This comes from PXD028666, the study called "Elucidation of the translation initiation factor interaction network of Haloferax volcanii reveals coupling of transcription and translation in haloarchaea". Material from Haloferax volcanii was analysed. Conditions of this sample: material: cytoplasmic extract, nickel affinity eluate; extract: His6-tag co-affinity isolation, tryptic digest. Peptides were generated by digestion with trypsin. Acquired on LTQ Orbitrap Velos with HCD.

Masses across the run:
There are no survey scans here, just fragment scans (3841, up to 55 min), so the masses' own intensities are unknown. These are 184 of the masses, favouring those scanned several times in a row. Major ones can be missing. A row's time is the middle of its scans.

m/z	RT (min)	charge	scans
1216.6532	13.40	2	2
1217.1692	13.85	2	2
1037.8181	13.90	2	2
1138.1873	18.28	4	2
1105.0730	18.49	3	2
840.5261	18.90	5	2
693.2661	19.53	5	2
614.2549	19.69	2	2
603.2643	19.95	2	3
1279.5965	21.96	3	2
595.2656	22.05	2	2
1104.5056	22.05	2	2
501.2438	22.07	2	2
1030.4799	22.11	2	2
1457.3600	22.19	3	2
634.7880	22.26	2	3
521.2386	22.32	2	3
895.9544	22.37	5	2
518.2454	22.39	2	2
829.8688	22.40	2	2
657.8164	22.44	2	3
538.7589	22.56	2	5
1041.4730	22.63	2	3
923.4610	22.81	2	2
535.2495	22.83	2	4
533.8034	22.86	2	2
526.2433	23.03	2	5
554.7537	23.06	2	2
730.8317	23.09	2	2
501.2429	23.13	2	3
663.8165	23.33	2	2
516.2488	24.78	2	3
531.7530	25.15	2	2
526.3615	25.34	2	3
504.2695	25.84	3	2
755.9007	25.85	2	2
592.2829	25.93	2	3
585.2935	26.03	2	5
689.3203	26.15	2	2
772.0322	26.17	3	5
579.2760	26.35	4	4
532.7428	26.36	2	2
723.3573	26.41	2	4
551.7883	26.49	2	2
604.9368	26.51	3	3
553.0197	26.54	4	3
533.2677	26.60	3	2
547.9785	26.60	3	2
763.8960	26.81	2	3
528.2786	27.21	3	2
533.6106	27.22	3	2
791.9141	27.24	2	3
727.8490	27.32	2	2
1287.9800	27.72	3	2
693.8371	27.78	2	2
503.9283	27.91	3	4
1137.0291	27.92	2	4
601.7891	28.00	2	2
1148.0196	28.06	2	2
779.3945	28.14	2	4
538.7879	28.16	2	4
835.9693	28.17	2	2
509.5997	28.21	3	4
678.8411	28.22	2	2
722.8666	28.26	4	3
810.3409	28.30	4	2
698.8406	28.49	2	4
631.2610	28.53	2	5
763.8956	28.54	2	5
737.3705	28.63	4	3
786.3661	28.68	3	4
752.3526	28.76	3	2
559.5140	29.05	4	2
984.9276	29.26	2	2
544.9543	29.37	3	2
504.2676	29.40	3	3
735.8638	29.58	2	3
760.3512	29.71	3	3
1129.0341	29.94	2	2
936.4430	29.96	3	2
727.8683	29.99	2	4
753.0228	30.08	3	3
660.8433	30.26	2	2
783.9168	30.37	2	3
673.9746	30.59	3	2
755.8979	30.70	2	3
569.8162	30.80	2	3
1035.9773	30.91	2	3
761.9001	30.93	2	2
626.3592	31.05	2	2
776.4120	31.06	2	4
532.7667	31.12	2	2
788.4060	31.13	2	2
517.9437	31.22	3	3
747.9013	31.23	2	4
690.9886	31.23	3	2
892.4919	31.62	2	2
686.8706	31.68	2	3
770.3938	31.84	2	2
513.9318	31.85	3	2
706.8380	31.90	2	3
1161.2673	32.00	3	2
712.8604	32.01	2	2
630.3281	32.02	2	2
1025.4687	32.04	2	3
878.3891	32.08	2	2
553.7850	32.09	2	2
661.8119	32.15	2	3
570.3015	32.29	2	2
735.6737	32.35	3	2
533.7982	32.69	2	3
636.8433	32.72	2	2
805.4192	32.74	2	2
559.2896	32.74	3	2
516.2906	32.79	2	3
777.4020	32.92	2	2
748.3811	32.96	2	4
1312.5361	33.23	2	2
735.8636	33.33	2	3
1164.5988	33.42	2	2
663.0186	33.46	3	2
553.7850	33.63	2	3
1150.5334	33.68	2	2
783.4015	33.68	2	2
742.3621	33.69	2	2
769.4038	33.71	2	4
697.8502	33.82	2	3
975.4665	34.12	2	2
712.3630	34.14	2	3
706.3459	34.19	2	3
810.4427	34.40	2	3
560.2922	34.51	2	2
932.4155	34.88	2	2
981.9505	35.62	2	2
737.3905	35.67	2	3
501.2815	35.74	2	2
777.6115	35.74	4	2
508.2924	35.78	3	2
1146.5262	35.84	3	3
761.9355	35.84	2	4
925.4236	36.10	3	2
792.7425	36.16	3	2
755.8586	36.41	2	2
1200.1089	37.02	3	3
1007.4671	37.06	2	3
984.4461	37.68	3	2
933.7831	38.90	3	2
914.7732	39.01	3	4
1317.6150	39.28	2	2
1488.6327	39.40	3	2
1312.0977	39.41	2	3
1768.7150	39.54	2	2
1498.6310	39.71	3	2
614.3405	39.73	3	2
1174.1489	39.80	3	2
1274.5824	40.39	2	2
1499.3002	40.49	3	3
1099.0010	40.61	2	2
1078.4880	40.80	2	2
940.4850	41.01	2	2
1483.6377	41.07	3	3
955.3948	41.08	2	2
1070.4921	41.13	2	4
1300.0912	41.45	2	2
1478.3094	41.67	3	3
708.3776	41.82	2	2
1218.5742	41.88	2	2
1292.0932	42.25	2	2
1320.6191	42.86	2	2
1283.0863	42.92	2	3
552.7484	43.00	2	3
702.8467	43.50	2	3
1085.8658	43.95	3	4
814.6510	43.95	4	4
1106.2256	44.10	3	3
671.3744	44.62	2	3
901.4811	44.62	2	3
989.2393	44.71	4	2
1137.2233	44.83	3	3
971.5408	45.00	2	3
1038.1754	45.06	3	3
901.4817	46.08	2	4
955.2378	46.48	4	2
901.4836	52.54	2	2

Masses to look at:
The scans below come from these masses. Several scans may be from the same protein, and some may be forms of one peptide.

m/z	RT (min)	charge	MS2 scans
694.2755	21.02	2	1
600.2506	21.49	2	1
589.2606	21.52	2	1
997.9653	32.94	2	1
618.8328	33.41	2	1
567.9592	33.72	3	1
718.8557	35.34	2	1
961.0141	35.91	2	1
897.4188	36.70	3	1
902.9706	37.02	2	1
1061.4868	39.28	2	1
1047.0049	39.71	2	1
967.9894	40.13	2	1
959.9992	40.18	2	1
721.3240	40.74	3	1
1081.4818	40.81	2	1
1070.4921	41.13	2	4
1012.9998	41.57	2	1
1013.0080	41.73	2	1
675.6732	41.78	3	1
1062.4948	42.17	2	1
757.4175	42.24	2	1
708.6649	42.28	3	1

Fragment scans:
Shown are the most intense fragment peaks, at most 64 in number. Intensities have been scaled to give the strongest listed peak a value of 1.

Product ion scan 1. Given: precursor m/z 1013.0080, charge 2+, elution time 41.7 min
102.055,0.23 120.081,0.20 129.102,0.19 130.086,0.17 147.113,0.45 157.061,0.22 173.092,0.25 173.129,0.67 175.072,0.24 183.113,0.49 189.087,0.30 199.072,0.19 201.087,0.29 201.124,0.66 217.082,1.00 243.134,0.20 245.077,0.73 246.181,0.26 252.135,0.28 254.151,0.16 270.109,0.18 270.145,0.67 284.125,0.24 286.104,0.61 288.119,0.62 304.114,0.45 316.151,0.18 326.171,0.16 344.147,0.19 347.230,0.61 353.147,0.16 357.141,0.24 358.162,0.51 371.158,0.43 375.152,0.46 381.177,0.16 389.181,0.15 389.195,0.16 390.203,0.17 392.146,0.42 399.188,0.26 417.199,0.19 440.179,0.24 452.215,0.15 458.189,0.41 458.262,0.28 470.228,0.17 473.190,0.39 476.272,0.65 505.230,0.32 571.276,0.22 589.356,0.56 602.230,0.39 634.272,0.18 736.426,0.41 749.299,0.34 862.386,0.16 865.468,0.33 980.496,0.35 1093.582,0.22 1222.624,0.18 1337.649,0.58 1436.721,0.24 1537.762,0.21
Labelled peaks:
147.113,y1 +K
246.181,y2 +V
347.230,y3 +T
476.272,y4 +E
589.356,y5 +L
736.426,y6 +F
865.468,y7 +E
980.496,y8 +D
1093.582,y9 +L
1222.624,y10 +E
1337.649,y11 +D
1436.721,y12 +V
1537.762,y13 +T
201.124,b2 +LS
417.199,b4 +SE
129.102,y1-H2O
130.086,y1-NH3
458.262,y4-H2O
183.113,b2-H2O
270.145,b3-H2O
399.188,b4-H2O
470.228,b5-H2O
571.276,b6-H2O
173.129,a2
157.061,internal SS-H2O
173.092,internal AT
175.072,internal SS
189.087,internal SE-CO
199.072,internal SE-H2O
201.087,internal EA
217.082,internal SE
243.134,internal EL
245.077,internal DE
270.109,internal SEA-H2O
286.104,internal SSE-H2O
288.119,internal SEA
304.114,internal SSE
316.151,internal TVD
344.147,internal VDE
358.162,internal DEL
375.152,internal SSEA
390.203,internal EFL
392.146,internal DEF
473.190,internal DELD
505.230,internal LDEF
102.055,Imm-E
120.081,Imm-F
Putative peptide: LSSEATVDELDEFLETVK
Estimated confidence: 0.90
Source protein: Lrp/AsnC family transcriptional regulator (JK351_17830, A0A8T5C575)

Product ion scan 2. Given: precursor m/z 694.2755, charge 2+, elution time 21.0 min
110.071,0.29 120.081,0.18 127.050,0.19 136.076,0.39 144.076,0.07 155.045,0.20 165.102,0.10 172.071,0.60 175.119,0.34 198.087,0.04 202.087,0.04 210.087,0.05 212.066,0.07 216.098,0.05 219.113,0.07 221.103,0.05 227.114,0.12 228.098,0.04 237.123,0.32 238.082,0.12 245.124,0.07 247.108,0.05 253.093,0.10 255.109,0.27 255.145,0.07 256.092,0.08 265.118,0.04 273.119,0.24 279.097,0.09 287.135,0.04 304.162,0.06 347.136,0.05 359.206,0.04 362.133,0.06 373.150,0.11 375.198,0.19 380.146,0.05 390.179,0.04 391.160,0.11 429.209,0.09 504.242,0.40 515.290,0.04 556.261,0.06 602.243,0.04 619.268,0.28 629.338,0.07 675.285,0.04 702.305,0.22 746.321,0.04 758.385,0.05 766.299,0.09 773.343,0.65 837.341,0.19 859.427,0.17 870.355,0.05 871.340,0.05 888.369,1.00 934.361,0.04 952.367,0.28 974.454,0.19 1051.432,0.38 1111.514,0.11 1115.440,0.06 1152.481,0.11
Labelled peaks:
175.119,y1 +R
304.162,y2 +E
375.198,y3 +A
504.242,y4 +E
619.268,y5 +D
766.299,y6 +M(+15.99)
837.341,y7 +A
952.367,y8 +D
1115.440,y9 +Y
172.071,b2 +GN
273.119,b3 +T
287.135,y2-NH3
602.243,y5-NH3
702.305,y6-CH4SO
773.343,y7-CH4SO
888.369,y8-CH4SO
934.361,y8-H2O
1051.432,y9-CH4SO
1152.481,y10-CH4SO
155.045,b2-NH3
255.109,b3-H2O
256.092,b3-NH3
144.076,a2
245.124,a3
362.133,internal TYD-H2O
380.146,internal TYD
136.076,Imm-Y
Putative peptide: GNTYDAM(+15.99)DEAER
Estimated confidence: 0.99
Source protein: DNA gyrase subunit B (gyrB, D4GZ01)

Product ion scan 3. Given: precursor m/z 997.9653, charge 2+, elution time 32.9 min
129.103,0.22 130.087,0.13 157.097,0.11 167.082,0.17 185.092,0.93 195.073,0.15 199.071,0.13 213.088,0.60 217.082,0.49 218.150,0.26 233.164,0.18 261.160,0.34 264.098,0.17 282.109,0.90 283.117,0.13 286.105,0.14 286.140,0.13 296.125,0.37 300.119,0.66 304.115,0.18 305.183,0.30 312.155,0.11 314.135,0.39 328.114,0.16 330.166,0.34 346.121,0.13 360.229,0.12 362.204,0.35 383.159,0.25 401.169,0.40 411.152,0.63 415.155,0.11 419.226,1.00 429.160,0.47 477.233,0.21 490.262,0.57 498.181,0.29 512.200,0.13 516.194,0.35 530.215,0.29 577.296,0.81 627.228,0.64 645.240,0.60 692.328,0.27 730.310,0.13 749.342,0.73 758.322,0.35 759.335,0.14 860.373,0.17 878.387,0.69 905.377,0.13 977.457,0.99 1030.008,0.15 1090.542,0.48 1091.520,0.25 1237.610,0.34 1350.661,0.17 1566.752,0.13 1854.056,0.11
Labelled peaks:
218.150,y2 +AK
305.183,y3 +S
362.204,y4 +G
419.226,y5 +G
490.262,y6 +A
577.296,y7 +S
692.328,y8 +D
749.342,y9 +G
878.387,y10 +E
977.457,y11 +V
1090.542,y12 +I
1237.610,y13 +F
213.088,b2 +DP
300.119,b3 +S
429.160,b4 +E
516.194,b5 +S
645.240,b6 +E
758.322,b7 +L
129.103,y1-H2O
130.087,y1-NH3
860.373,y10-H2O
282.109,b3-H2O
411.152,b4-H2O
498.181,b5-H2O
627.228,b6-H2O
185.092,a2
401.169,a4
199.071,internal SE-H2O
217.082,internal SE
233.164,internal LF-CO
261.160,internal LF
286.105,internal SES-H2O
286.140,internal VEG
296.125,internal PSE-H2O
304.115,internal SES
312.155,internal SEL-H2O
314.135,internal PSE
330.166,internal SEL
360.229,internal FIV
477.233,internal SELF
530.215,internal PSESE
Putative peptide: DPSESELFIVEGDSAGGSAK
Estimated confidence: 0.99
Source protein: a variant or close relative of DNA gyrase subunit B (gyrB, D4GZ01)

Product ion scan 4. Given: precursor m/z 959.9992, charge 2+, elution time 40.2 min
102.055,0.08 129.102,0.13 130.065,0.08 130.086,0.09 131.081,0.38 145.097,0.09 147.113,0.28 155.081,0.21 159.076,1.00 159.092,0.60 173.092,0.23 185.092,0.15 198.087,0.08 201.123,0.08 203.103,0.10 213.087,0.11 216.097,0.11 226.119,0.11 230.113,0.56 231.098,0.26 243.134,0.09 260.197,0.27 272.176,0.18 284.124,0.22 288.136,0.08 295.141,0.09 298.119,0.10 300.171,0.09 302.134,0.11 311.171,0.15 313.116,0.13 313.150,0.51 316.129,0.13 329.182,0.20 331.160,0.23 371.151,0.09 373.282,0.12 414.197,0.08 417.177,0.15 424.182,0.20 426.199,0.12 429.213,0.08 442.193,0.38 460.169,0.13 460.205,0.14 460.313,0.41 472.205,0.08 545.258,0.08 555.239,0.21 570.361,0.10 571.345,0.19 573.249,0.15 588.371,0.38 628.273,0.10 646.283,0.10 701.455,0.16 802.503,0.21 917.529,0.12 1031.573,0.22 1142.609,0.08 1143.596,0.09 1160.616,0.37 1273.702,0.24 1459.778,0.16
Labelled peaks:
147.113,y1 +K
260.197,y2 +L
373.282,y3 +L
460.313,y4 +S
588.371,y5 +Q
701.455,y6 +I
802.503,y7 +T
917.529,y8 +D
1031.573,y9 +N
1160.616,y10 +E
1273.702,y11 +L
1459.778,y12 +W
159.076,b2 +SA
230.113,b3 +A
331.160,b4 +T
460.205,b5 +E
646.283,b6 +W
129.102,y1-H2O
130.086,y1-NH3
570.361,y5-H2O
571.345,y5-NH3
1142.609,y10-H2O
1143.596,y10-NH3
313.150,b4-H2O
442.193,b5-H2O
628.273,b6-H2O
131.081,a2
145.097,internal AT-CO
155.081,internal AT-H2O
173.092,internal AT
198.087,internal QS-H2O
201.123,internal SL
203.103,internal TE-CO
213.087,internal TE-H2O
216.097,internal QS
231.098,internal TE
243.134,internal LE
272.176,internal WL-CO
284.124,internal ATE-H2O
288.136,internal EW-CO
298.119,internal EW-H2O
300.171,internal WL
302.134,internal ATE
311.171,internal IQS-H2O
316.129,internal EW
329.182,internal IQS
417.177,internal TEW
429.213,internal EWL
460.169,internal ENDT
472.205,internal LEND
102.055,Imm-E
159.092,Imm-W
Putative peptide: SAATEWLENDTIQSLLK
Estimated confidence: 0.90
Source protein: Lrp/AsnC family transcriptional regulator (JK351_17830, A0A8T5C575)

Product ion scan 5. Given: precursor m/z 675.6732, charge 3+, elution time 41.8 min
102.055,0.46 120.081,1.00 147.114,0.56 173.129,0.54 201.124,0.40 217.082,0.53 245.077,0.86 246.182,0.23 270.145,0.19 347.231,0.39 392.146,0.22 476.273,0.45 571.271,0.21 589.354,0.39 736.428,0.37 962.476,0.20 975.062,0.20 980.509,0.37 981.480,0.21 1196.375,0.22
The same neutral mass as scan 1, in a different charge state and at about the same time. The peaks in common include scan 1's b2, y1, y2, y3, y4, y5, y6 and y8.
Labelled peaks:
147.114,y1 +K
246.182,y2 +V
347.231,y3 +T
476.273,y4 +E
589.354,y5 +L
736.428,y6 +F
980.509,y8 +DE
201.124,b2 +LS
270.145,b3-H2O
571.271,b6-H2O
173.129,a2
217.082,internal SE
245.077,internal DE
392.146,internal DEF
102.055,Imm-E
120.081,Imm-F
Putative peptide: LSSEATVDELDEFLETVK
Estimated confidence: 0.90
Source protein: Lrp/AsnC family transcriptional regulator (JK351_17830, A0A8T5C575)

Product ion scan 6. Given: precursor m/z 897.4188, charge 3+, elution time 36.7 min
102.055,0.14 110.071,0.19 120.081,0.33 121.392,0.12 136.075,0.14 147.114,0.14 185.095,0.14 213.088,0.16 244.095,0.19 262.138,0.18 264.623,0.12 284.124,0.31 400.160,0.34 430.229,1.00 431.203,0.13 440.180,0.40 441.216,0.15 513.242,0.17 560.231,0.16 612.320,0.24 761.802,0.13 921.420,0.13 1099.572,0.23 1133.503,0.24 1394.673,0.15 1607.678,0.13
Labelled peaks:
147.114,y1 +K
921.420,y7
1133.503,y9 +PD
400.160,b3 +FDH
513.242,b4 +L
612.320,b5 +V
284.124,internal PDA
440.180,internal FEY
560.231,internal PDAFE
102.055,Imm-E
110.071,Imm-H
120.081,Imm-F
136.075,Imm-Y
Putative peptide: FDHLVAGFEQQGLDPDAFEYYTK
Estimated confidence: 0.90
Source protein: Aspartate--tRNA(Asp/Asn) ligase (aspS, O24822)

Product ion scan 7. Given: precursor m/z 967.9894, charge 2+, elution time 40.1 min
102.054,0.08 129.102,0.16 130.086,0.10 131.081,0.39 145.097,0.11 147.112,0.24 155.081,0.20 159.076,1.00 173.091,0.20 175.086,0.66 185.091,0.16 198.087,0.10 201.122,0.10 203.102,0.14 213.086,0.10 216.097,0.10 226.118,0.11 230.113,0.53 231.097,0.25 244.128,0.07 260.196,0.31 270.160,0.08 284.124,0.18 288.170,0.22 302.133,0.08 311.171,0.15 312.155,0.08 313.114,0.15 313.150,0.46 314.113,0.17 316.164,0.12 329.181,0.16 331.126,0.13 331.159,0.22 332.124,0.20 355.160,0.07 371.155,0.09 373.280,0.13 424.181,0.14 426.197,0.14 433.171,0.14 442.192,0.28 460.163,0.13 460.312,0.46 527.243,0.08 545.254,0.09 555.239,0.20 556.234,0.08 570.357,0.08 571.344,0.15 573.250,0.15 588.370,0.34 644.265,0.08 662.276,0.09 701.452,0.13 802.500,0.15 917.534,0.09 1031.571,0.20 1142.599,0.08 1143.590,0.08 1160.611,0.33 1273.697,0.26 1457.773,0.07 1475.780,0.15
Relative to scan 4, this peptide measures about 15.98 Da heavier. Shared peaks include scan 4's y4, y5, y6, y7, y8, y9, y10 and y11. Moved by the same mass: that scan's b6 to 662.276, y12 to 1475.780.
Labelled peaks:
147.112,y1 +K
260.196,y2 +L
373.280,y3 +L
460.312,y4 +S
588.370,y5 +Q
701.452,y6 +I
802.500,y7 +T
917.534,y8 +D
1031.571,y9 +N
1160.611,y10 +E
1273.697,y11 +L
1475.780,y12 +W(+15.99)
159.076,b2 +SA
230.113,b3 +A
331.159,b4 +T
662.276,b6 +EW(+15.99)
129.102,y1-H2O
130.086,y1-NH3
570.357,y5-H2O
571.344,y5-NH3
1142.599,y10-H2O
1143.590,y10-NH3
313.150,b4-H2O
442.192,b5-H2O
644.265,b6-H2O
131.081,a2
145.097,internal AT-CO
155.081,internal AT-H2O
173.091,internal AT
198.087,internal QS-H2O
201.122,internal SL
203.102,internal TE-CO
213.086,internal TE-H2O
216.097,internal QS
226.118,internal AAT-H2O
231.097,internal TE
244.128,internal AAT
284.124,internal ATE-H2O
288.170,internal W(+15.99)L-CO
302.133,internal ATE
311.171,internal IQS-H2O
313.114,internal NDT-H2O
314.113,internal EW(+15.99)-H2O
316.164,internal W(+15.99)L
329.181,internal IQS
331.126,internal NDT
332.124,internal EW(+15.99)
433.171,internal TEW(+15.99)
460.163,internal ENDT
102.054,Imm-E
Putative peptide: SAATEW(+15.99)LENDTIQSLLK
Estimated confidence: 0.90
Source protein: Lrp/AsnC family transcriptional regulator (JK351_17830, A0A8T5C575)

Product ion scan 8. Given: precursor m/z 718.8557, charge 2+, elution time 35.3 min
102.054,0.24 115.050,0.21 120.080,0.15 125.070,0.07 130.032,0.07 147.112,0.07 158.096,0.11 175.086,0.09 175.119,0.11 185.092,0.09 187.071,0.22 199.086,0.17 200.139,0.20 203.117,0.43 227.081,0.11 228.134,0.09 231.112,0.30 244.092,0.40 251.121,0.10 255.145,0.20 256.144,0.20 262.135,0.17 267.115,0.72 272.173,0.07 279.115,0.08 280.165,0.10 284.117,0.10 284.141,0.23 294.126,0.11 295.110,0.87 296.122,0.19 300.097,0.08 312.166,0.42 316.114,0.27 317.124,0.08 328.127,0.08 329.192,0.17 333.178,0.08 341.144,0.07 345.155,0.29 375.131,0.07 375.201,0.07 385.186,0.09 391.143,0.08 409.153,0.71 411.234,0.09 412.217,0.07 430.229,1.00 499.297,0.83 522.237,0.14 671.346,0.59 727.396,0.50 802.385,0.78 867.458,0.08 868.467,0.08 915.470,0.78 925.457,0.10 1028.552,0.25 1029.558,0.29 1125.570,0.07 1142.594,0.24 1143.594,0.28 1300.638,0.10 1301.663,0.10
Labelled peaks:
175.119,y1 +R
272.173,y2 +P
329.192,y3 +G
499.297,y5 +AV
671.346,y7 +GD
802.385,y8 +M
915.470,y9 +L
1028.552,y10 +I
1142.594,y11 +N
295.110,b2 +M(+15.99)F
409.153,b3 +N
522.237,b4 +I
255.145,y2-NH3
312.166,y3-NH3
411.234,y4-NH3
1125.570,y11-NH3
231.112,b2-CH4SO
345.155,b3-CH4SO
391.143,b3-H2O
267.115,a2
187.071,internal DA
200.139,internal NI-CO
228.134,internal NI
244.092,internal GDA
375.131,internal MGDA
375.201,internal FNI
120.080,Imm-F
1029.558,y10 iso1
1143.594,y11 iso1
Putative peptide: M(+15.99)FNILMGDAVGPR
Estimated confidence: 0.99
Source protein: DNA gyrase subunit B (gyrB, D4GZ01)

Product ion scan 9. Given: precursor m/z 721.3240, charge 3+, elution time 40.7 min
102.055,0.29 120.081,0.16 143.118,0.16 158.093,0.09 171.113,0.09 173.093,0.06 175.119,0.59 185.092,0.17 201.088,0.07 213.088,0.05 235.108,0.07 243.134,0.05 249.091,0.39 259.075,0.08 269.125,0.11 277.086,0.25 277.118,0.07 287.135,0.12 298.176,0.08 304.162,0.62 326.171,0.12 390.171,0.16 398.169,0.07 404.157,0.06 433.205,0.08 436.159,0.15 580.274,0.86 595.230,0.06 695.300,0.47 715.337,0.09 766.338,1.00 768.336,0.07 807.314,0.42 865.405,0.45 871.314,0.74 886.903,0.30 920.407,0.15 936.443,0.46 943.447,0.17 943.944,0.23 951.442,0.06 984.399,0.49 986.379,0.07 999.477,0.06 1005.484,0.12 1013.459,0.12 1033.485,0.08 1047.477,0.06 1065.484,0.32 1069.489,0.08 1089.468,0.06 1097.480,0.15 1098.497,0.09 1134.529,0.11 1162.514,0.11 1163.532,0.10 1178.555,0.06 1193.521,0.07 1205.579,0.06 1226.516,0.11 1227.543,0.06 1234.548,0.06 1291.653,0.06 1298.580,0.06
Labelled peaks:
175.119,y1 +R
304.162,y2 +E
433.205,y3 +E
580.274,y4 +F
695.300,y5 +D
766.338,y6 +A
865.405,y7 +V
936.443,y8 +A
1065.484,y9 +E
1291.653,y11 +LL
886.903,y15++
943.447,y16++ +L
277.086,b2 +M(+15.99)E
390.171,b3 +L
871.314,b7
984.399,b8 +L
1097.480,b9 +L
1226.516,b10 +E
158.093,y1-NH3
287.135,y2-NH3
1047.477,y9-H2O
213.088,b2-CH4SO
259.075,b2-H2O
326.171,b3-CH4SO
807.314,b7-CH4SO
1033.485,b9-CH4SO
249.091,a2
1069.489,a9
143.118,internal AV-CO
171.113,internal AV
173.093,internal EA-CO
201.088,internal EA
243.134,internal EL
277.118,internal FE
102.055,Imm-E
120.081,Imm-F
943.944,y16++ iso1
Putative peptide: M(+15.99)ELTQDDLLEAVADFEER + a sodium ion in place of a proton (+21.982 Da) (site open)
Estimated confidence: 0.90
Source protein: ATP-binding protein (JK351_12610, A0A8T5CEP5)

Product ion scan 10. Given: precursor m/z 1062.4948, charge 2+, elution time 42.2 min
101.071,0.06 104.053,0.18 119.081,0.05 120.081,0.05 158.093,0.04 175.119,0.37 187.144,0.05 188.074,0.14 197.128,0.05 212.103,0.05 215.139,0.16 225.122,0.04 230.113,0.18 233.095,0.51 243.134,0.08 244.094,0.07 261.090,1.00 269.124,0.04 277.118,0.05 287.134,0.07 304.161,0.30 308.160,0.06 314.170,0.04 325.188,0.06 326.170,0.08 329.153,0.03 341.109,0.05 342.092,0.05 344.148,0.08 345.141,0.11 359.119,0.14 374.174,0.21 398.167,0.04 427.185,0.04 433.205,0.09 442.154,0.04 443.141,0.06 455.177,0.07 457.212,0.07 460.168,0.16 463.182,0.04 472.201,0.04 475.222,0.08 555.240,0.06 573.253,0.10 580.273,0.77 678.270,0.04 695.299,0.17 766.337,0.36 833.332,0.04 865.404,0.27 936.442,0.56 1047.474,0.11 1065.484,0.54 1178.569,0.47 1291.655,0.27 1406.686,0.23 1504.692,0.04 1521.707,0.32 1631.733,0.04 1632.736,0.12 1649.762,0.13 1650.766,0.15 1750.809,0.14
Compared with scan 9, the neutral mass is about 37.98 Da lighter. Recurring here: scan 9's y3, y4, y5, y6, y7, y8, y9 and y11. Shifted by that mass: that scan's b7 to 833.332.
Labelled peaks:
175.119,y1 +R
304.161,y2 +E
433.205,y3 +E
580.273,y4 +F
695.299,y5 +D
766.337,y6 +A
865.404,y7 +V
936.442,y8 +A
1065.484,y9 +E
1178.569,y10 +L
1291.655,y11 +L
1406.686,y12 +D
1521.707,y13 +D
1649.762,y14 +Q
1750.809,y15 +T
261.090,b2 +ME
374.174,b3 +L
475.222,b4 +T
833.332,b7 +QDD
158.093,y1-NH3
287.134,y2-NH3
678.270,y5-NH3
1047.474,y9-H2O
1504.692,y13-NH3
1632.736,y14-NH3
457.212,b4-H2O
233.095,a2
187.144,internal LT-CO
197.128,internal LT-H2O
212.103,internal TQ-H2O
215.139,internal LT
225.122,internal EL-H2O
230.113,internal TQ
243.134,internal EL
244.094,internal QD
277.118,internal FE
314.170,internal LEA
344.148,internal DDL
345.141,internal TQD
359.119,internal QDD
460.168,internal TQDD
463.182,internal ADFE
472.201,internal QDDL
101.071,Imm-Q
104.053,Imm-M
120.081,Imm-F
1650.766,y14 iso1
Putative peptide: MELTQDDLLEAVADFEER
Estimated confidence: 0.99
Source protein: ATP-binding protein (JK351_12610, A0A8T5CEP5)

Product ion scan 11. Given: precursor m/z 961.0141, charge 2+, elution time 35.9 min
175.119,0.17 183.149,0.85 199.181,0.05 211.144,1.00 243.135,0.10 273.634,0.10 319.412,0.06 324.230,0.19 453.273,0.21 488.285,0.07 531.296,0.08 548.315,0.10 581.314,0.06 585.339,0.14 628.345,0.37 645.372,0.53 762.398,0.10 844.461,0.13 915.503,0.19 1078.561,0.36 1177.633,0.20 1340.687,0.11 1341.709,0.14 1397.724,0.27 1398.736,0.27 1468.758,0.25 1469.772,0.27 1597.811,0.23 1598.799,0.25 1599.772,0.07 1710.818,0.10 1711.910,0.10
Labelled peaks:
175.119,y1 +R
548.315,y4 +PLY
645.372,y5 +P
844.461,y7 +AQ
915.503,y8 +A
1078.561,y9 +Y
1177.633,y10 +V
1340.687,y11 +Y
1397.724,y12 +G
1468.758,y13 +A
1597.811,y14 +E
211.144,b2 +PL
324.230,b3 +I
453.273,b4 +E
531.296,y4-NH3
628.345,y5-NH3
183.149,a2
243.135,internal IE
1398.736,y12 iso1
1469.772,y13 iso1
Putative peptide: PLIEAGYVYAAQPPLYR
Estimated confidence: 0.99
Source protein: DNA gyrase subunit B (gyrB, D4GZ01)

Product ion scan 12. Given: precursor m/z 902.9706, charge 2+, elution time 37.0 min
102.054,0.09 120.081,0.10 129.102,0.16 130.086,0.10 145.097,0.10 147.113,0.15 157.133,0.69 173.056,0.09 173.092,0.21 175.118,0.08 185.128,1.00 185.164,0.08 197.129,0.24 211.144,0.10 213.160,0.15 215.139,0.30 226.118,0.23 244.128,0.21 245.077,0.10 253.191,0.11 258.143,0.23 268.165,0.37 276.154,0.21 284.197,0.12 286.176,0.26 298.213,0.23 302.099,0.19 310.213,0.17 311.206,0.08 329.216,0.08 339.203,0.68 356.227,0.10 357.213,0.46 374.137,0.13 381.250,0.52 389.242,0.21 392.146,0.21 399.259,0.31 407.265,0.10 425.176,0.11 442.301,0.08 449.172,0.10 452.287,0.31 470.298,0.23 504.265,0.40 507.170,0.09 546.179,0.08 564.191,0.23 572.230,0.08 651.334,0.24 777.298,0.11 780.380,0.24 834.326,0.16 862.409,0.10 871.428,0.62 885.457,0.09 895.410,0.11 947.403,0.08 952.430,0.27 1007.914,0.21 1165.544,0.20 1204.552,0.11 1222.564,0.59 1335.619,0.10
Labelled peaks:
147.113,y1 +K
276.154,y2 +E
389.242,y3 +I
504.265,y4 +D
651.334,y5 +F
780.380,y6 +E
895.410,y7 +D
952.430,y8 +G
1165.544,y11 +GGV
1222.564,y12 +G
1335.619,y13 +I
185.128,b2 +AL
298.213,b3 +I
399.259,b4 +T
470.298,b5 +A
129.102,y1-H2O
130.086,y1-NH3
258.143,y2-H2O
1204.552,y12-H2O
381.250,b4-H2O
452.287,b5-H2O
157.133,a2
442.301,a5
145.097,internal TA-CO
173.056,internal GD
173.092,internal TA
197.129,internal IT-H2O
215.139,internal IT
245.077,internal DE
268.165,internal ITA-H2O
286.176,internal ITA
302.099,internal GDE
374.137,internal DEF-H2O
392.146,internal DEF
507.170,internal DEFD
102.054,Imm-E
120.081,Imm-F
Putative peptide: ALITAIGGGVGDEFDIEK
Estimated confidence: 0.99
Source protein: DNA gyrase subunit B (gyrB, D4GZ01)

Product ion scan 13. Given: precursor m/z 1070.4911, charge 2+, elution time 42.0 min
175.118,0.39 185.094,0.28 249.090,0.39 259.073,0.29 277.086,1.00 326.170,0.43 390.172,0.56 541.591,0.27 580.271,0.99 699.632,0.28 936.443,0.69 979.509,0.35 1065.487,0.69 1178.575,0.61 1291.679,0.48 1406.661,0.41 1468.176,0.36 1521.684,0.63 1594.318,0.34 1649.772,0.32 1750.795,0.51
Compared with scan 10, the neutral mass is about 15.99 Da heavier. The peaks in common include that scan's y4, y8, y9, y10, y12, y13, y14 and y15. Moved by the same mass: that scan's b2 to 277.086, b3 to 390.172.
Labelled peaks:
175.118,y1 +R
580.271,y4 +FEE
936.443,y8
1065.487,y9 +E
1178.575,y10 +L
1406.661,y12 +DL
1521.684,y13 +D
1649.772,y14 +Q
1750.795,y15 +T
277.086,b2 +M(+15.99)E
390.172,b3 +L
259.073,b2-H2O
326.170,b3-CH4SO
249.090,a2
Putative peptide: M(+15.99)ELTQDDLLEAVADFEER
Estimated confidence: 0.99
Source protein: ATP-binding protein (JK351_12610, A0A8T5CEP5)

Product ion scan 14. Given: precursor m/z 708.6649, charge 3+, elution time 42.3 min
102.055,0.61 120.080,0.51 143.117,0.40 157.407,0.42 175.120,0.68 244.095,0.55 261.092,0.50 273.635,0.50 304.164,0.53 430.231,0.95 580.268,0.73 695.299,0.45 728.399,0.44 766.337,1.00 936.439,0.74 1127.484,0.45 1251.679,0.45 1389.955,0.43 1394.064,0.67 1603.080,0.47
Same neutral mass as scan 10, in a different charge state and at about the same time. Recurring here: scan 10's b2, y1, y2, y4, y5, y6 and y8.
Labelled peaks:
175.120,y1 +R
304.164,y2 +E
580.268,y4 +FE
695.299,y5 +D
766.337,y6 +A
936.439,y8 +AV
261.092,b2 +ME
244.095,internal QD
102.055,Imm-E
120.080,Imm-F
Putative peptide: MELTQDDLLEAVADFEER
Estimated confidence: 0.90
Source protein: ATP-binding protein (JK351_12610, A0A8T5CEP5)

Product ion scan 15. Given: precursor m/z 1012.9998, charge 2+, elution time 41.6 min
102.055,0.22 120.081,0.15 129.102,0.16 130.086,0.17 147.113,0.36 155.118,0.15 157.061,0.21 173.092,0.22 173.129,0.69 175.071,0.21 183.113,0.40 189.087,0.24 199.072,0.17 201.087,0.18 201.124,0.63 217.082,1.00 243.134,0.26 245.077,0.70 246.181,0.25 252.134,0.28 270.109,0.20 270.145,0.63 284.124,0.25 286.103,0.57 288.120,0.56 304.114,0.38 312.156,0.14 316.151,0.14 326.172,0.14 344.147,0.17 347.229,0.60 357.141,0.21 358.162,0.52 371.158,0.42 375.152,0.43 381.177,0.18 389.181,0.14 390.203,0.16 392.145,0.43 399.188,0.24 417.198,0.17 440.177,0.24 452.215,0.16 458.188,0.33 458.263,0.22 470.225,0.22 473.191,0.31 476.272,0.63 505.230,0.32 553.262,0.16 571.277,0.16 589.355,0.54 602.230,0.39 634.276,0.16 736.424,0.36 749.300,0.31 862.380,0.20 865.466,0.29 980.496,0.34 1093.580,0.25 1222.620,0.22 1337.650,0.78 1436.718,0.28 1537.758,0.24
The same neutral mass as scan 5, at another charge and at about the same time. The peaks in common include that scan's b2, y1, y2, y3, y4, y5, y6 and y8.
Labelled peaks:
147.113,y1 +K
246.181,y2 +V
347.229,y3 +T
476.272,y4 +E
589.355,y5 +L
736.424,y6 +F
865.466,y7 +E
980.496,y8 +D
1093.580,y9 +L
1222.620,y10 +E
1337.650,y11 +D
1436.718,y12 +V
1537.758,y13 +T
201.124,b2 +LS
417.198,b4 +SE
129.102,y1-H2O
130.086,y1-NH3
458.263,y4-H2O
183.113,b2-H2O
270.145,b3-H2O
399.188,b4-H2O
470.225,b5-H2O
571.277,b6-H2O
173.129,a2
157.061,internal SS-H2O
173.092,internal AT
175.071,internal SS
189.087,internal SE-CO
199.072,internal SE-H2O
201.087,internal EA
217.082,internal SE
243.134,internal EL
245.077,internal DE
270.109,internal SEA-H2O
286.103,internal SSE-H2O
288.120,internal SEA
304.114,internal SSE
316.151,internal TVD
344.147,internal VDE
358.162,internal DEL
375.152,internal SSEA
390.203,internal EFL
392.145,internal DEF
473.191,internal DELD
505.230,internal LDEF
102.055,Imm-E
120.081,Imm-F
Putative peptide: LSSEATVDELDEFLETVK
Estimated confidence: 0.99
Source protein: Lrp/AsnC family transcriptional regulator (JK351_17830, A0A8T5C575)

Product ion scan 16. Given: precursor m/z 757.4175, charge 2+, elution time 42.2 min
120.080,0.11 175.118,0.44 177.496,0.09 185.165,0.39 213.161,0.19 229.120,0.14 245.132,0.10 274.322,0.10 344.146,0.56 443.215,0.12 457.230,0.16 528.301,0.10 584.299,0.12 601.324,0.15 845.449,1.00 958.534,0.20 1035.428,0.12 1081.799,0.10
Labelled peaks:
175.118,y1 +R
601.324,y5
845.449,y7 +PF
958.534,y8 +L
213.161,b2 +VL
443.215,b4 +DD
584.299,y5-NH3
185.165,a2
229.120,internal LD
344.146,internal LDD
457.230,internal LDDL
120.080,Imm-F
Putative peptide: VLDDLLPFPITDR
Estimated confidence: 0.98
Source protein: FAD-binding protein (FQA18_13010, A0A6C0UX33)

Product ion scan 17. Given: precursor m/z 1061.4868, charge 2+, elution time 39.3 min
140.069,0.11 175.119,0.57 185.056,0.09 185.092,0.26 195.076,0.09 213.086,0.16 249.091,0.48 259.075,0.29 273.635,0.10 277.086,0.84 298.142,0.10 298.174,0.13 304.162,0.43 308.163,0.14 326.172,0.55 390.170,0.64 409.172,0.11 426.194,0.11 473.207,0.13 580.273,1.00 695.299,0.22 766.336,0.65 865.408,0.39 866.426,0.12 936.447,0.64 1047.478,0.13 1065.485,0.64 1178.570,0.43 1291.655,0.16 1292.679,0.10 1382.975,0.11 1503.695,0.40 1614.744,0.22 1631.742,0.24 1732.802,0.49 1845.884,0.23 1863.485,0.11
Labelled peaks:
175.119,y1 +R
304.162,y2 +E
580.273,y4 +FE
695.299,y5 +D
766.336,y6 +A
865.408,y7 +V
936.447,y8 +A
1065.485,y9 +E
1178.570,y10 +L
1291.655,y11 +L
1503.695,y13 +D(-18.01)D
1631.742,y14 +Q
1732.802,y15 +T
1845.884,y16 +L
277.086,b2 +M(+15.99)E
390.170,b3 +L
1047.478,y9-H2O
213.086,b2-CH4SO
259.075,b2-H2O
326.172,b3-CH4SO
473.207,b4-H2O
249.091,a2
Putative peptide: M(+15.99)ELTQD(-18.01)DLLEAVADFEER
Estimated confidence: 0.45
Next best: M(+15.99)ELTQDD(-18.01)LLEAVADFEER, probability 0.45
Source protein: ATP-binding protein (JK351_12610, A0A8T5CEP5)

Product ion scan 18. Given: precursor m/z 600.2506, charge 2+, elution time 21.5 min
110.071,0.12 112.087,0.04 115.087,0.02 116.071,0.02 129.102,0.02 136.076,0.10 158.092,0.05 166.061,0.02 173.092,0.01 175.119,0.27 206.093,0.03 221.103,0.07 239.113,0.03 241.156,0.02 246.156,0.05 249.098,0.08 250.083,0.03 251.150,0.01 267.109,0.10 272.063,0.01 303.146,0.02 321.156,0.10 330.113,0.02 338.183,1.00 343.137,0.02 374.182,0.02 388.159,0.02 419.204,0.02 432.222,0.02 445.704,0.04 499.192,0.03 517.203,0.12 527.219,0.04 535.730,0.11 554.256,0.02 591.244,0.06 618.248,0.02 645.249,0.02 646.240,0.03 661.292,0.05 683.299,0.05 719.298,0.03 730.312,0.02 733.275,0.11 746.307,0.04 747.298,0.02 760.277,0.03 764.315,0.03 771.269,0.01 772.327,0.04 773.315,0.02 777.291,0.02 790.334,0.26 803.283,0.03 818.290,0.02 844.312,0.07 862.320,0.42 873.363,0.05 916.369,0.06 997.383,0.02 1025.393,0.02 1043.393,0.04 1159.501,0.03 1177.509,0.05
Labelled peaks:
175.119,y1 +R
338.183,y2 +Y
554.256,y4 +TD
683.299,y5 +E
535.730,y8++ +HLD(+21.98)
267.109,b2 +EH
517.203,b4 +LD(+21.98)
646.240,b5 +E
747.298,b6 +T
862.320,b7 +D
158.092,y1-NH3
321.156,y2-NH3
803.283,y6-NH3
916.369,y7-NH3
527.219,y8-NH3++
249.098,b2-H2O
499.192,b4-H2O
844.312,b7-H2O
239.113,a2
618.248,a5
719.298,a6
591.244,parent-H2O++
251.150,internal HL
388.159,internal HLD(+21.98)
110.071,Imm-H
112.087,Imm-R-NH3
136.076,Imm-Y
Putative peptide: EHLDETDYR + a sodium ion in place of a proton (+21.982 Da) (site open)
Estimated confidence: 0.90
Source protein: Lrp/AsnC family transcriptional regulator (JK351_17830, A0A8T5C575)

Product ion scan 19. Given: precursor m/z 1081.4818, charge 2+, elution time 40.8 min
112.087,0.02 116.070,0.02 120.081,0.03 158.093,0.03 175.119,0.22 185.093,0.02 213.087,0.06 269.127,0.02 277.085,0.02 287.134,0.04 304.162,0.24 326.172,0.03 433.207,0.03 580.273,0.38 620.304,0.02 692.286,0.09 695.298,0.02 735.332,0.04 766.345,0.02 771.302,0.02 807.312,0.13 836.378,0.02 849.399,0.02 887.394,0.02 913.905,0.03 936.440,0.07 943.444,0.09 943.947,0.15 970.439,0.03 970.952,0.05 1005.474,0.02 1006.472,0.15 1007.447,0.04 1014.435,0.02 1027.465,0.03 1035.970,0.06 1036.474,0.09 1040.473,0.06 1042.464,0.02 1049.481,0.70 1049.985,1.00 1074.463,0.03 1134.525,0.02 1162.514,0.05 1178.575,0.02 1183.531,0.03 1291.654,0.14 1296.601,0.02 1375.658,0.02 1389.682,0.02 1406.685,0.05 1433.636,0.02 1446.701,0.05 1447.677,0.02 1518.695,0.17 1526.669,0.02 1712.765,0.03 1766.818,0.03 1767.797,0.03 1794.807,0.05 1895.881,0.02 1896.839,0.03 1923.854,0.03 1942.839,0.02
Same neutral mass as scan 9, in a different charge state and at about the same time. A modification may sit on another residue here, which would move the fragments between the two sites. The peaks in common include that scan's y1, y2, y3, y4, y5, y8, y11 and y16++.
Labelled peaks:
175.119,y1 +R
304.162,y2 +E
433.207,y3 +E
580.273,y4 +F
695.298,y5 +D
936.440,y8 +AVA
1178.575,y10 +LE
1291.654,y11 +L
1406.685,y12 +D
836.378,y14++ +QD(+21.98)
943.444,y16++ +LT
277.085,b2 +M(+15.99)E
158.093,y1-NH3
287.134,y2-NH3
1526.669,y13-NH3
213.087,b2-CH4SO
326.172,b3-CH4SO
692.286,b6-CH4SO
807.312,b7-CH4SO
1518.695,b14-CH4SO
1794.807,b16-CH4SO
1923.854,b17-CH4SO
1049.481,parent-CH4SO++
112.087,Imm-R-NH3
120.081,Imm-F
943.947,y16++ iso1
1049.985,parent-CH4SO++ iso1
Putative peptide: M(+15.99)ELTQDDLLEAVADFEER with a sodium ion in place of a proton (+21.982 Da) (unlocalised)
Estimated confidence: 0.90
Source protein: ATP-binding protein (JK351_12610, A0A8T5CEP5)

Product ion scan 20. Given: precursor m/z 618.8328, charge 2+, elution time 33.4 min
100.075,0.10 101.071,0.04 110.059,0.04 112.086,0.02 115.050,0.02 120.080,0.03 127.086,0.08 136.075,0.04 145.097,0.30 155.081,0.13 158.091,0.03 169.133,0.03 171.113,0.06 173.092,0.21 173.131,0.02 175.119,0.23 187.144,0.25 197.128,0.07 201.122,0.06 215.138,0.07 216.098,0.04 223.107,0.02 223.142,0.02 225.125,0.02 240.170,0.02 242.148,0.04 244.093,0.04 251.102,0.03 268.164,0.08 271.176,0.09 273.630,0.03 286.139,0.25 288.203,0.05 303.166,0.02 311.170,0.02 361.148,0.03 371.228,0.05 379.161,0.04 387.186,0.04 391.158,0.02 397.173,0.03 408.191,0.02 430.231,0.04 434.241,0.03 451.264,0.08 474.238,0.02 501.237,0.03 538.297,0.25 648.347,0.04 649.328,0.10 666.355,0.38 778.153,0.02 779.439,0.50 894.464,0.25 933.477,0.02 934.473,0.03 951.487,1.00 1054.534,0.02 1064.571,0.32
Labelled peaks:
175.119,y1 +R
951.487,y8
1064.571,y9 +L
173.092,b2 +AT
158.091,y1-NH3
933.477,y8-H2O
934.473,y8-NH3
155.081,b2-H2O
268.164,b3-H2O
145.097,a2
101.071,Imm-Q
112.086,Imm-R-NH3
120.080,Imm-F
Putative peptide: ATLESIAFQTR
Estimated confidence: 0.35
Source protein: Glycerol kinase (glpK, D4GYI5), if the peptide is right

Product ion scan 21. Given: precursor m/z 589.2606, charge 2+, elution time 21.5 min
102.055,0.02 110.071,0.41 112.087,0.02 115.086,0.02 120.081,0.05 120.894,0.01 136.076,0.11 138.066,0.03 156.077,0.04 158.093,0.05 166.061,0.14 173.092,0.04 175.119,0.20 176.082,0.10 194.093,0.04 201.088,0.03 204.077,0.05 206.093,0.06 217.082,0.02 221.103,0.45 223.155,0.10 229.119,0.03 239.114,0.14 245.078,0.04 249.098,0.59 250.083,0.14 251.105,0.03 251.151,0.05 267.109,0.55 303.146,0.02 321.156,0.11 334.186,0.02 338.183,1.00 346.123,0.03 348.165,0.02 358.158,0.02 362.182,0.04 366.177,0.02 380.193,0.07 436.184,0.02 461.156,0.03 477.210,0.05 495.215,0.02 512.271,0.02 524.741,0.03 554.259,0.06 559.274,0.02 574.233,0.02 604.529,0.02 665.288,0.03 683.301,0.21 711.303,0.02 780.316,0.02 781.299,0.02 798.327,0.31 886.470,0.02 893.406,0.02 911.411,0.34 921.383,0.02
Relative to scan 18, the neutral mass is about 21.98 Da lighter. Shared peaks include that scan's b2, y1, y2, y4 and y5. Shifted by that mass, divided by the ion's charge: that scan's b4 to 495.215, y8++ to 524.741.
Labelled peaks:
175.119,y1 +R
338.183,y2 +Y
554.259,y4 +TD
683.301,y5 +E
798.327,y6 +D
911.411,y7 +L
524.741,y8++ +H
267.109,b2 +EH
380.193,b3 +L
495.215,b4 +D
158.093,y1-NH3
321.156,y2-NH3
436.184,y3-NH3
665.288,y5-H2O
780.316,y6-H2O
781.299,y6-NH3
893.406,y7-H2O
249.098,b2-H2O
362.182,b3-H2O
477.210,b4-H2O
102.055,a1
239.114,a2
217.082,internal TD
223.155,internal HL-CO
229.119,internal LD
245.078,internal DE
251.151,internal HL
346.123,internal DET
366.177,internal HLD
110.071,Imm-H
112.087,Imm-R-NH3
136.076,Imm-Y
Putative peptide: EHLDETDYR
Estimated confidence: 0.99
Source protein: Lrp/AsnC family transcriptional regulator (JK351_17830, A0A8T5C575)

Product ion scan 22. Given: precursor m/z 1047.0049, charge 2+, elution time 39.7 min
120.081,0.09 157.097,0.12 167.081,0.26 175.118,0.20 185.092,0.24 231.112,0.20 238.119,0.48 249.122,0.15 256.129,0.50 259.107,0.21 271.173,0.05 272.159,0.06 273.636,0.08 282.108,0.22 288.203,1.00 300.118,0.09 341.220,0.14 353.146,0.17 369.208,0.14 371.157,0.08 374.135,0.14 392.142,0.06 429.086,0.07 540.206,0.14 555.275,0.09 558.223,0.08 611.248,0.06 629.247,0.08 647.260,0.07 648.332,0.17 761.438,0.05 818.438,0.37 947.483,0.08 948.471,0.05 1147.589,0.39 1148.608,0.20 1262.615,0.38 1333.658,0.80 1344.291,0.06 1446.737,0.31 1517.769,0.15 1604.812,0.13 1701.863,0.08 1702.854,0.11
Labelled peaks:
175.118,y1 +R
288.203,y2 +L
648.332,y6
818.438,y8 +GL
947.483,y9 +E
1147.589,y11 +VT
1262.615,y12 +D
1333.658,y13 +A
1446.737,y14 +I
1517.769,y15 +A
1604.812,y16 +S
1701.863,y17 +P
392.142,b3 +EFD
647.260,b6 +PSA
271.173,y2-NH3
259.107,b2-H2O
374.135,b3-H2O
558.223,b5-H2O
629.247,b6-H2O
249.122,a2
157.097,internal PS-CO
167.081,internal PS-H2O
185.092,internal PS
238.119,internal PSA-H2O
256.129,internal PSA
272.159,internal SAI
282.108,internal DPS-H2O
300.118,internal DPS
371.157,internal DPSA
555.275,internal PSAIAD
120.081,Imm-F
1702.854,y17 iso1
Putative peptide: EFDPSAIADVTEGLTGSDLR
Estimated confidence: 0.99
Source protein: ATP-binding protein (JK351_12610, A0A8T5CEP5)

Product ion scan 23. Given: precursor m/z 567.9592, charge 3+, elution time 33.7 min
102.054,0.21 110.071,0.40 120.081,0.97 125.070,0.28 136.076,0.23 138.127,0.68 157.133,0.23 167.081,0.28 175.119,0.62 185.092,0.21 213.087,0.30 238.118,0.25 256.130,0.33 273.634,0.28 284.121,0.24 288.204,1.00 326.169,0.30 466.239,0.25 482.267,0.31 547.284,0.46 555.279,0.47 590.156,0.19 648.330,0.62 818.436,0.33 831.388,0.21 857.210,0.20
Relative to scan 22, this peptide measures about 391.14 Da lighter. Shared peaks include that scan's y1, y2, y6 and y8.
Labelled peaks:
175.119,y1 +R
288.204,y2 +L
547.284,y5 +GSD
648.330,y6 +T
818.436,y8 +GL
185.092,b2 +PS
256.130,b3 +A
555.279,b6 +IAD
167.081,b2-H2O
238.118,b3-H2O
102.054,Imm-E
Putative peptide: PSAIADVTEGLTGSDLR
Estimated confidence: 0.99
Source protein: ATP-binding protein (JK351_12610, A0A8T5CEP5)

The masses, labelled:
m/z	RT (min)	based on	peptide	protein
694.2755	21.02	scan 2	GNTYDAM(+15.99)DEAER	gyrB
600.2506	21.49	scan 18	EHLDETDYR with a sodium ion in place of a proton (+21.982 Da) (unlocalised)	Lrp/AsnC family transcriptional regulator (A0A8T5C575)
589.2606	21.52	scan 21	EHLDETDYR	Lrp/AsnC family transcriptional regulator (A0A8T5C575)
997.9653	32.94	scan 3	DPSESELFIVEGDSAGGSAK	a variant or close relative of gyrB
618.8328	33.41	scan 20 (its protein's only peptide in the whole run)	ATLESIAFQTR (only a guess)	glpK, if the peptide is right (rests on one peptide)
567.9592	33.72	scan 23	PSAIADVTEGLTGSDLR	ATP-binding protein (A0A8T5CEP5)
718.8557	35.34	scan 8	M(+15.99)FNILMGDAVGPR	gyrB
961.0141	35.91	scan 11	PLIEAGYVYAAQPPLYR	gyrB
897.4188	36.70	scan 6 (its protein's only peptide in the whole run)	FDHLVAGFEQQGLDPDAFEYYTK	aspS (rests on one peptide)
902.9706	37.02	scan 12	ALITAIGGGVGDEFDIEK	gyrB
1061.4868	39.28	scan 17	M(+15.99)ELTQD(-18.01)DLLEAVADFEER (site uncertain)	ATP-binding protein (A0A8T5CEP5)
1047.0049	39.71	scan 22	EFDPSAIADVTEGLTGSDLR	ATP-binding protein (A0A8T5CEP5)
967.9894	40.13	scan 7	SAATEW(+15.99)LENDTIQSLLK	Lrp/AsnC family transcriptional regulator (A0A8T5C575)
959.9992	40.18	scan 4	SAATEWLENDTIQSLLK	Lrp/AsnC family transcriptional regulator (A0A8T5C575)
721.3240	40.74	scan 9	M(+15.99)ELTQDDLLEAVADFEER with a sodium ion in place of a proton (+21.982 Da) (unlocalised)	ATP-binding protein (A0A8T5CEP5)
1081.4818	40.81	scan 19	M(+15.99)ELTQDDLLEAVADFEER + a sodium ion in place of a proton (+21.982 Da) (site open)	ATP-binding protein (A0A8T5CEP5)
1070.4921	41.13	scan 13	M(+15.99)ELTQDDLLEAVADFEER	ATP-binding protein (A0A8T5CEP5)
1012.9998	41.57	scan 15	LSSEATVDELDEFLETVK	Lrp/AsnC family transcriptional regulator (A0A8T5C575)
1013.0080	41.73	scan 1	LSSEATVDELDEFLETVK	Lrp/AsnC family transcriptional regulator (A0A8T5C575)
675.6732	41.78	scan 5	LSSEATVDELDEFLETVK	Lrp/AsnC family transcriptional regulator (A0A8T5C575)
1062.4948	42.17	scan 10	MELTQDDLLEAVADFEER	ATP-binding protein (A0A8T5CEP5)
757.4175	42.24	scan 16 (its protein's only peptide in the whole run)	VLDDLLPFPITDR	FAD-binding protein (A0A6C0UX33) (rests on one peptide)
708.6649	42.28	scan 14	MELTQDDLLEAVADFEER	ATP-binding protein (A0A8T5CEP5)

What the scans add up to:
- Scans 1, 4, 5, 7, 15, 18 and 21: 3 peptides of Lrp/AsnC family transcriptional regulator (JK351_17830, A0A8T5C575). These scans cover residues 6-31 and 93-110 of its 174 residues.
- Scans 2, 3, 8, 11 and 12: 5 peptides of DNA gyrase subunit B (gyrB, D4GZ01) or of its close relatives.
- Scans 9, 10, 13, 14, 17, 19, 22 and 23: 3 peptides of ATP-binding protein (JK351_12610, A0A8T5CEP5). These scans cover residues 371-390 and 406-423 of its 474 residues.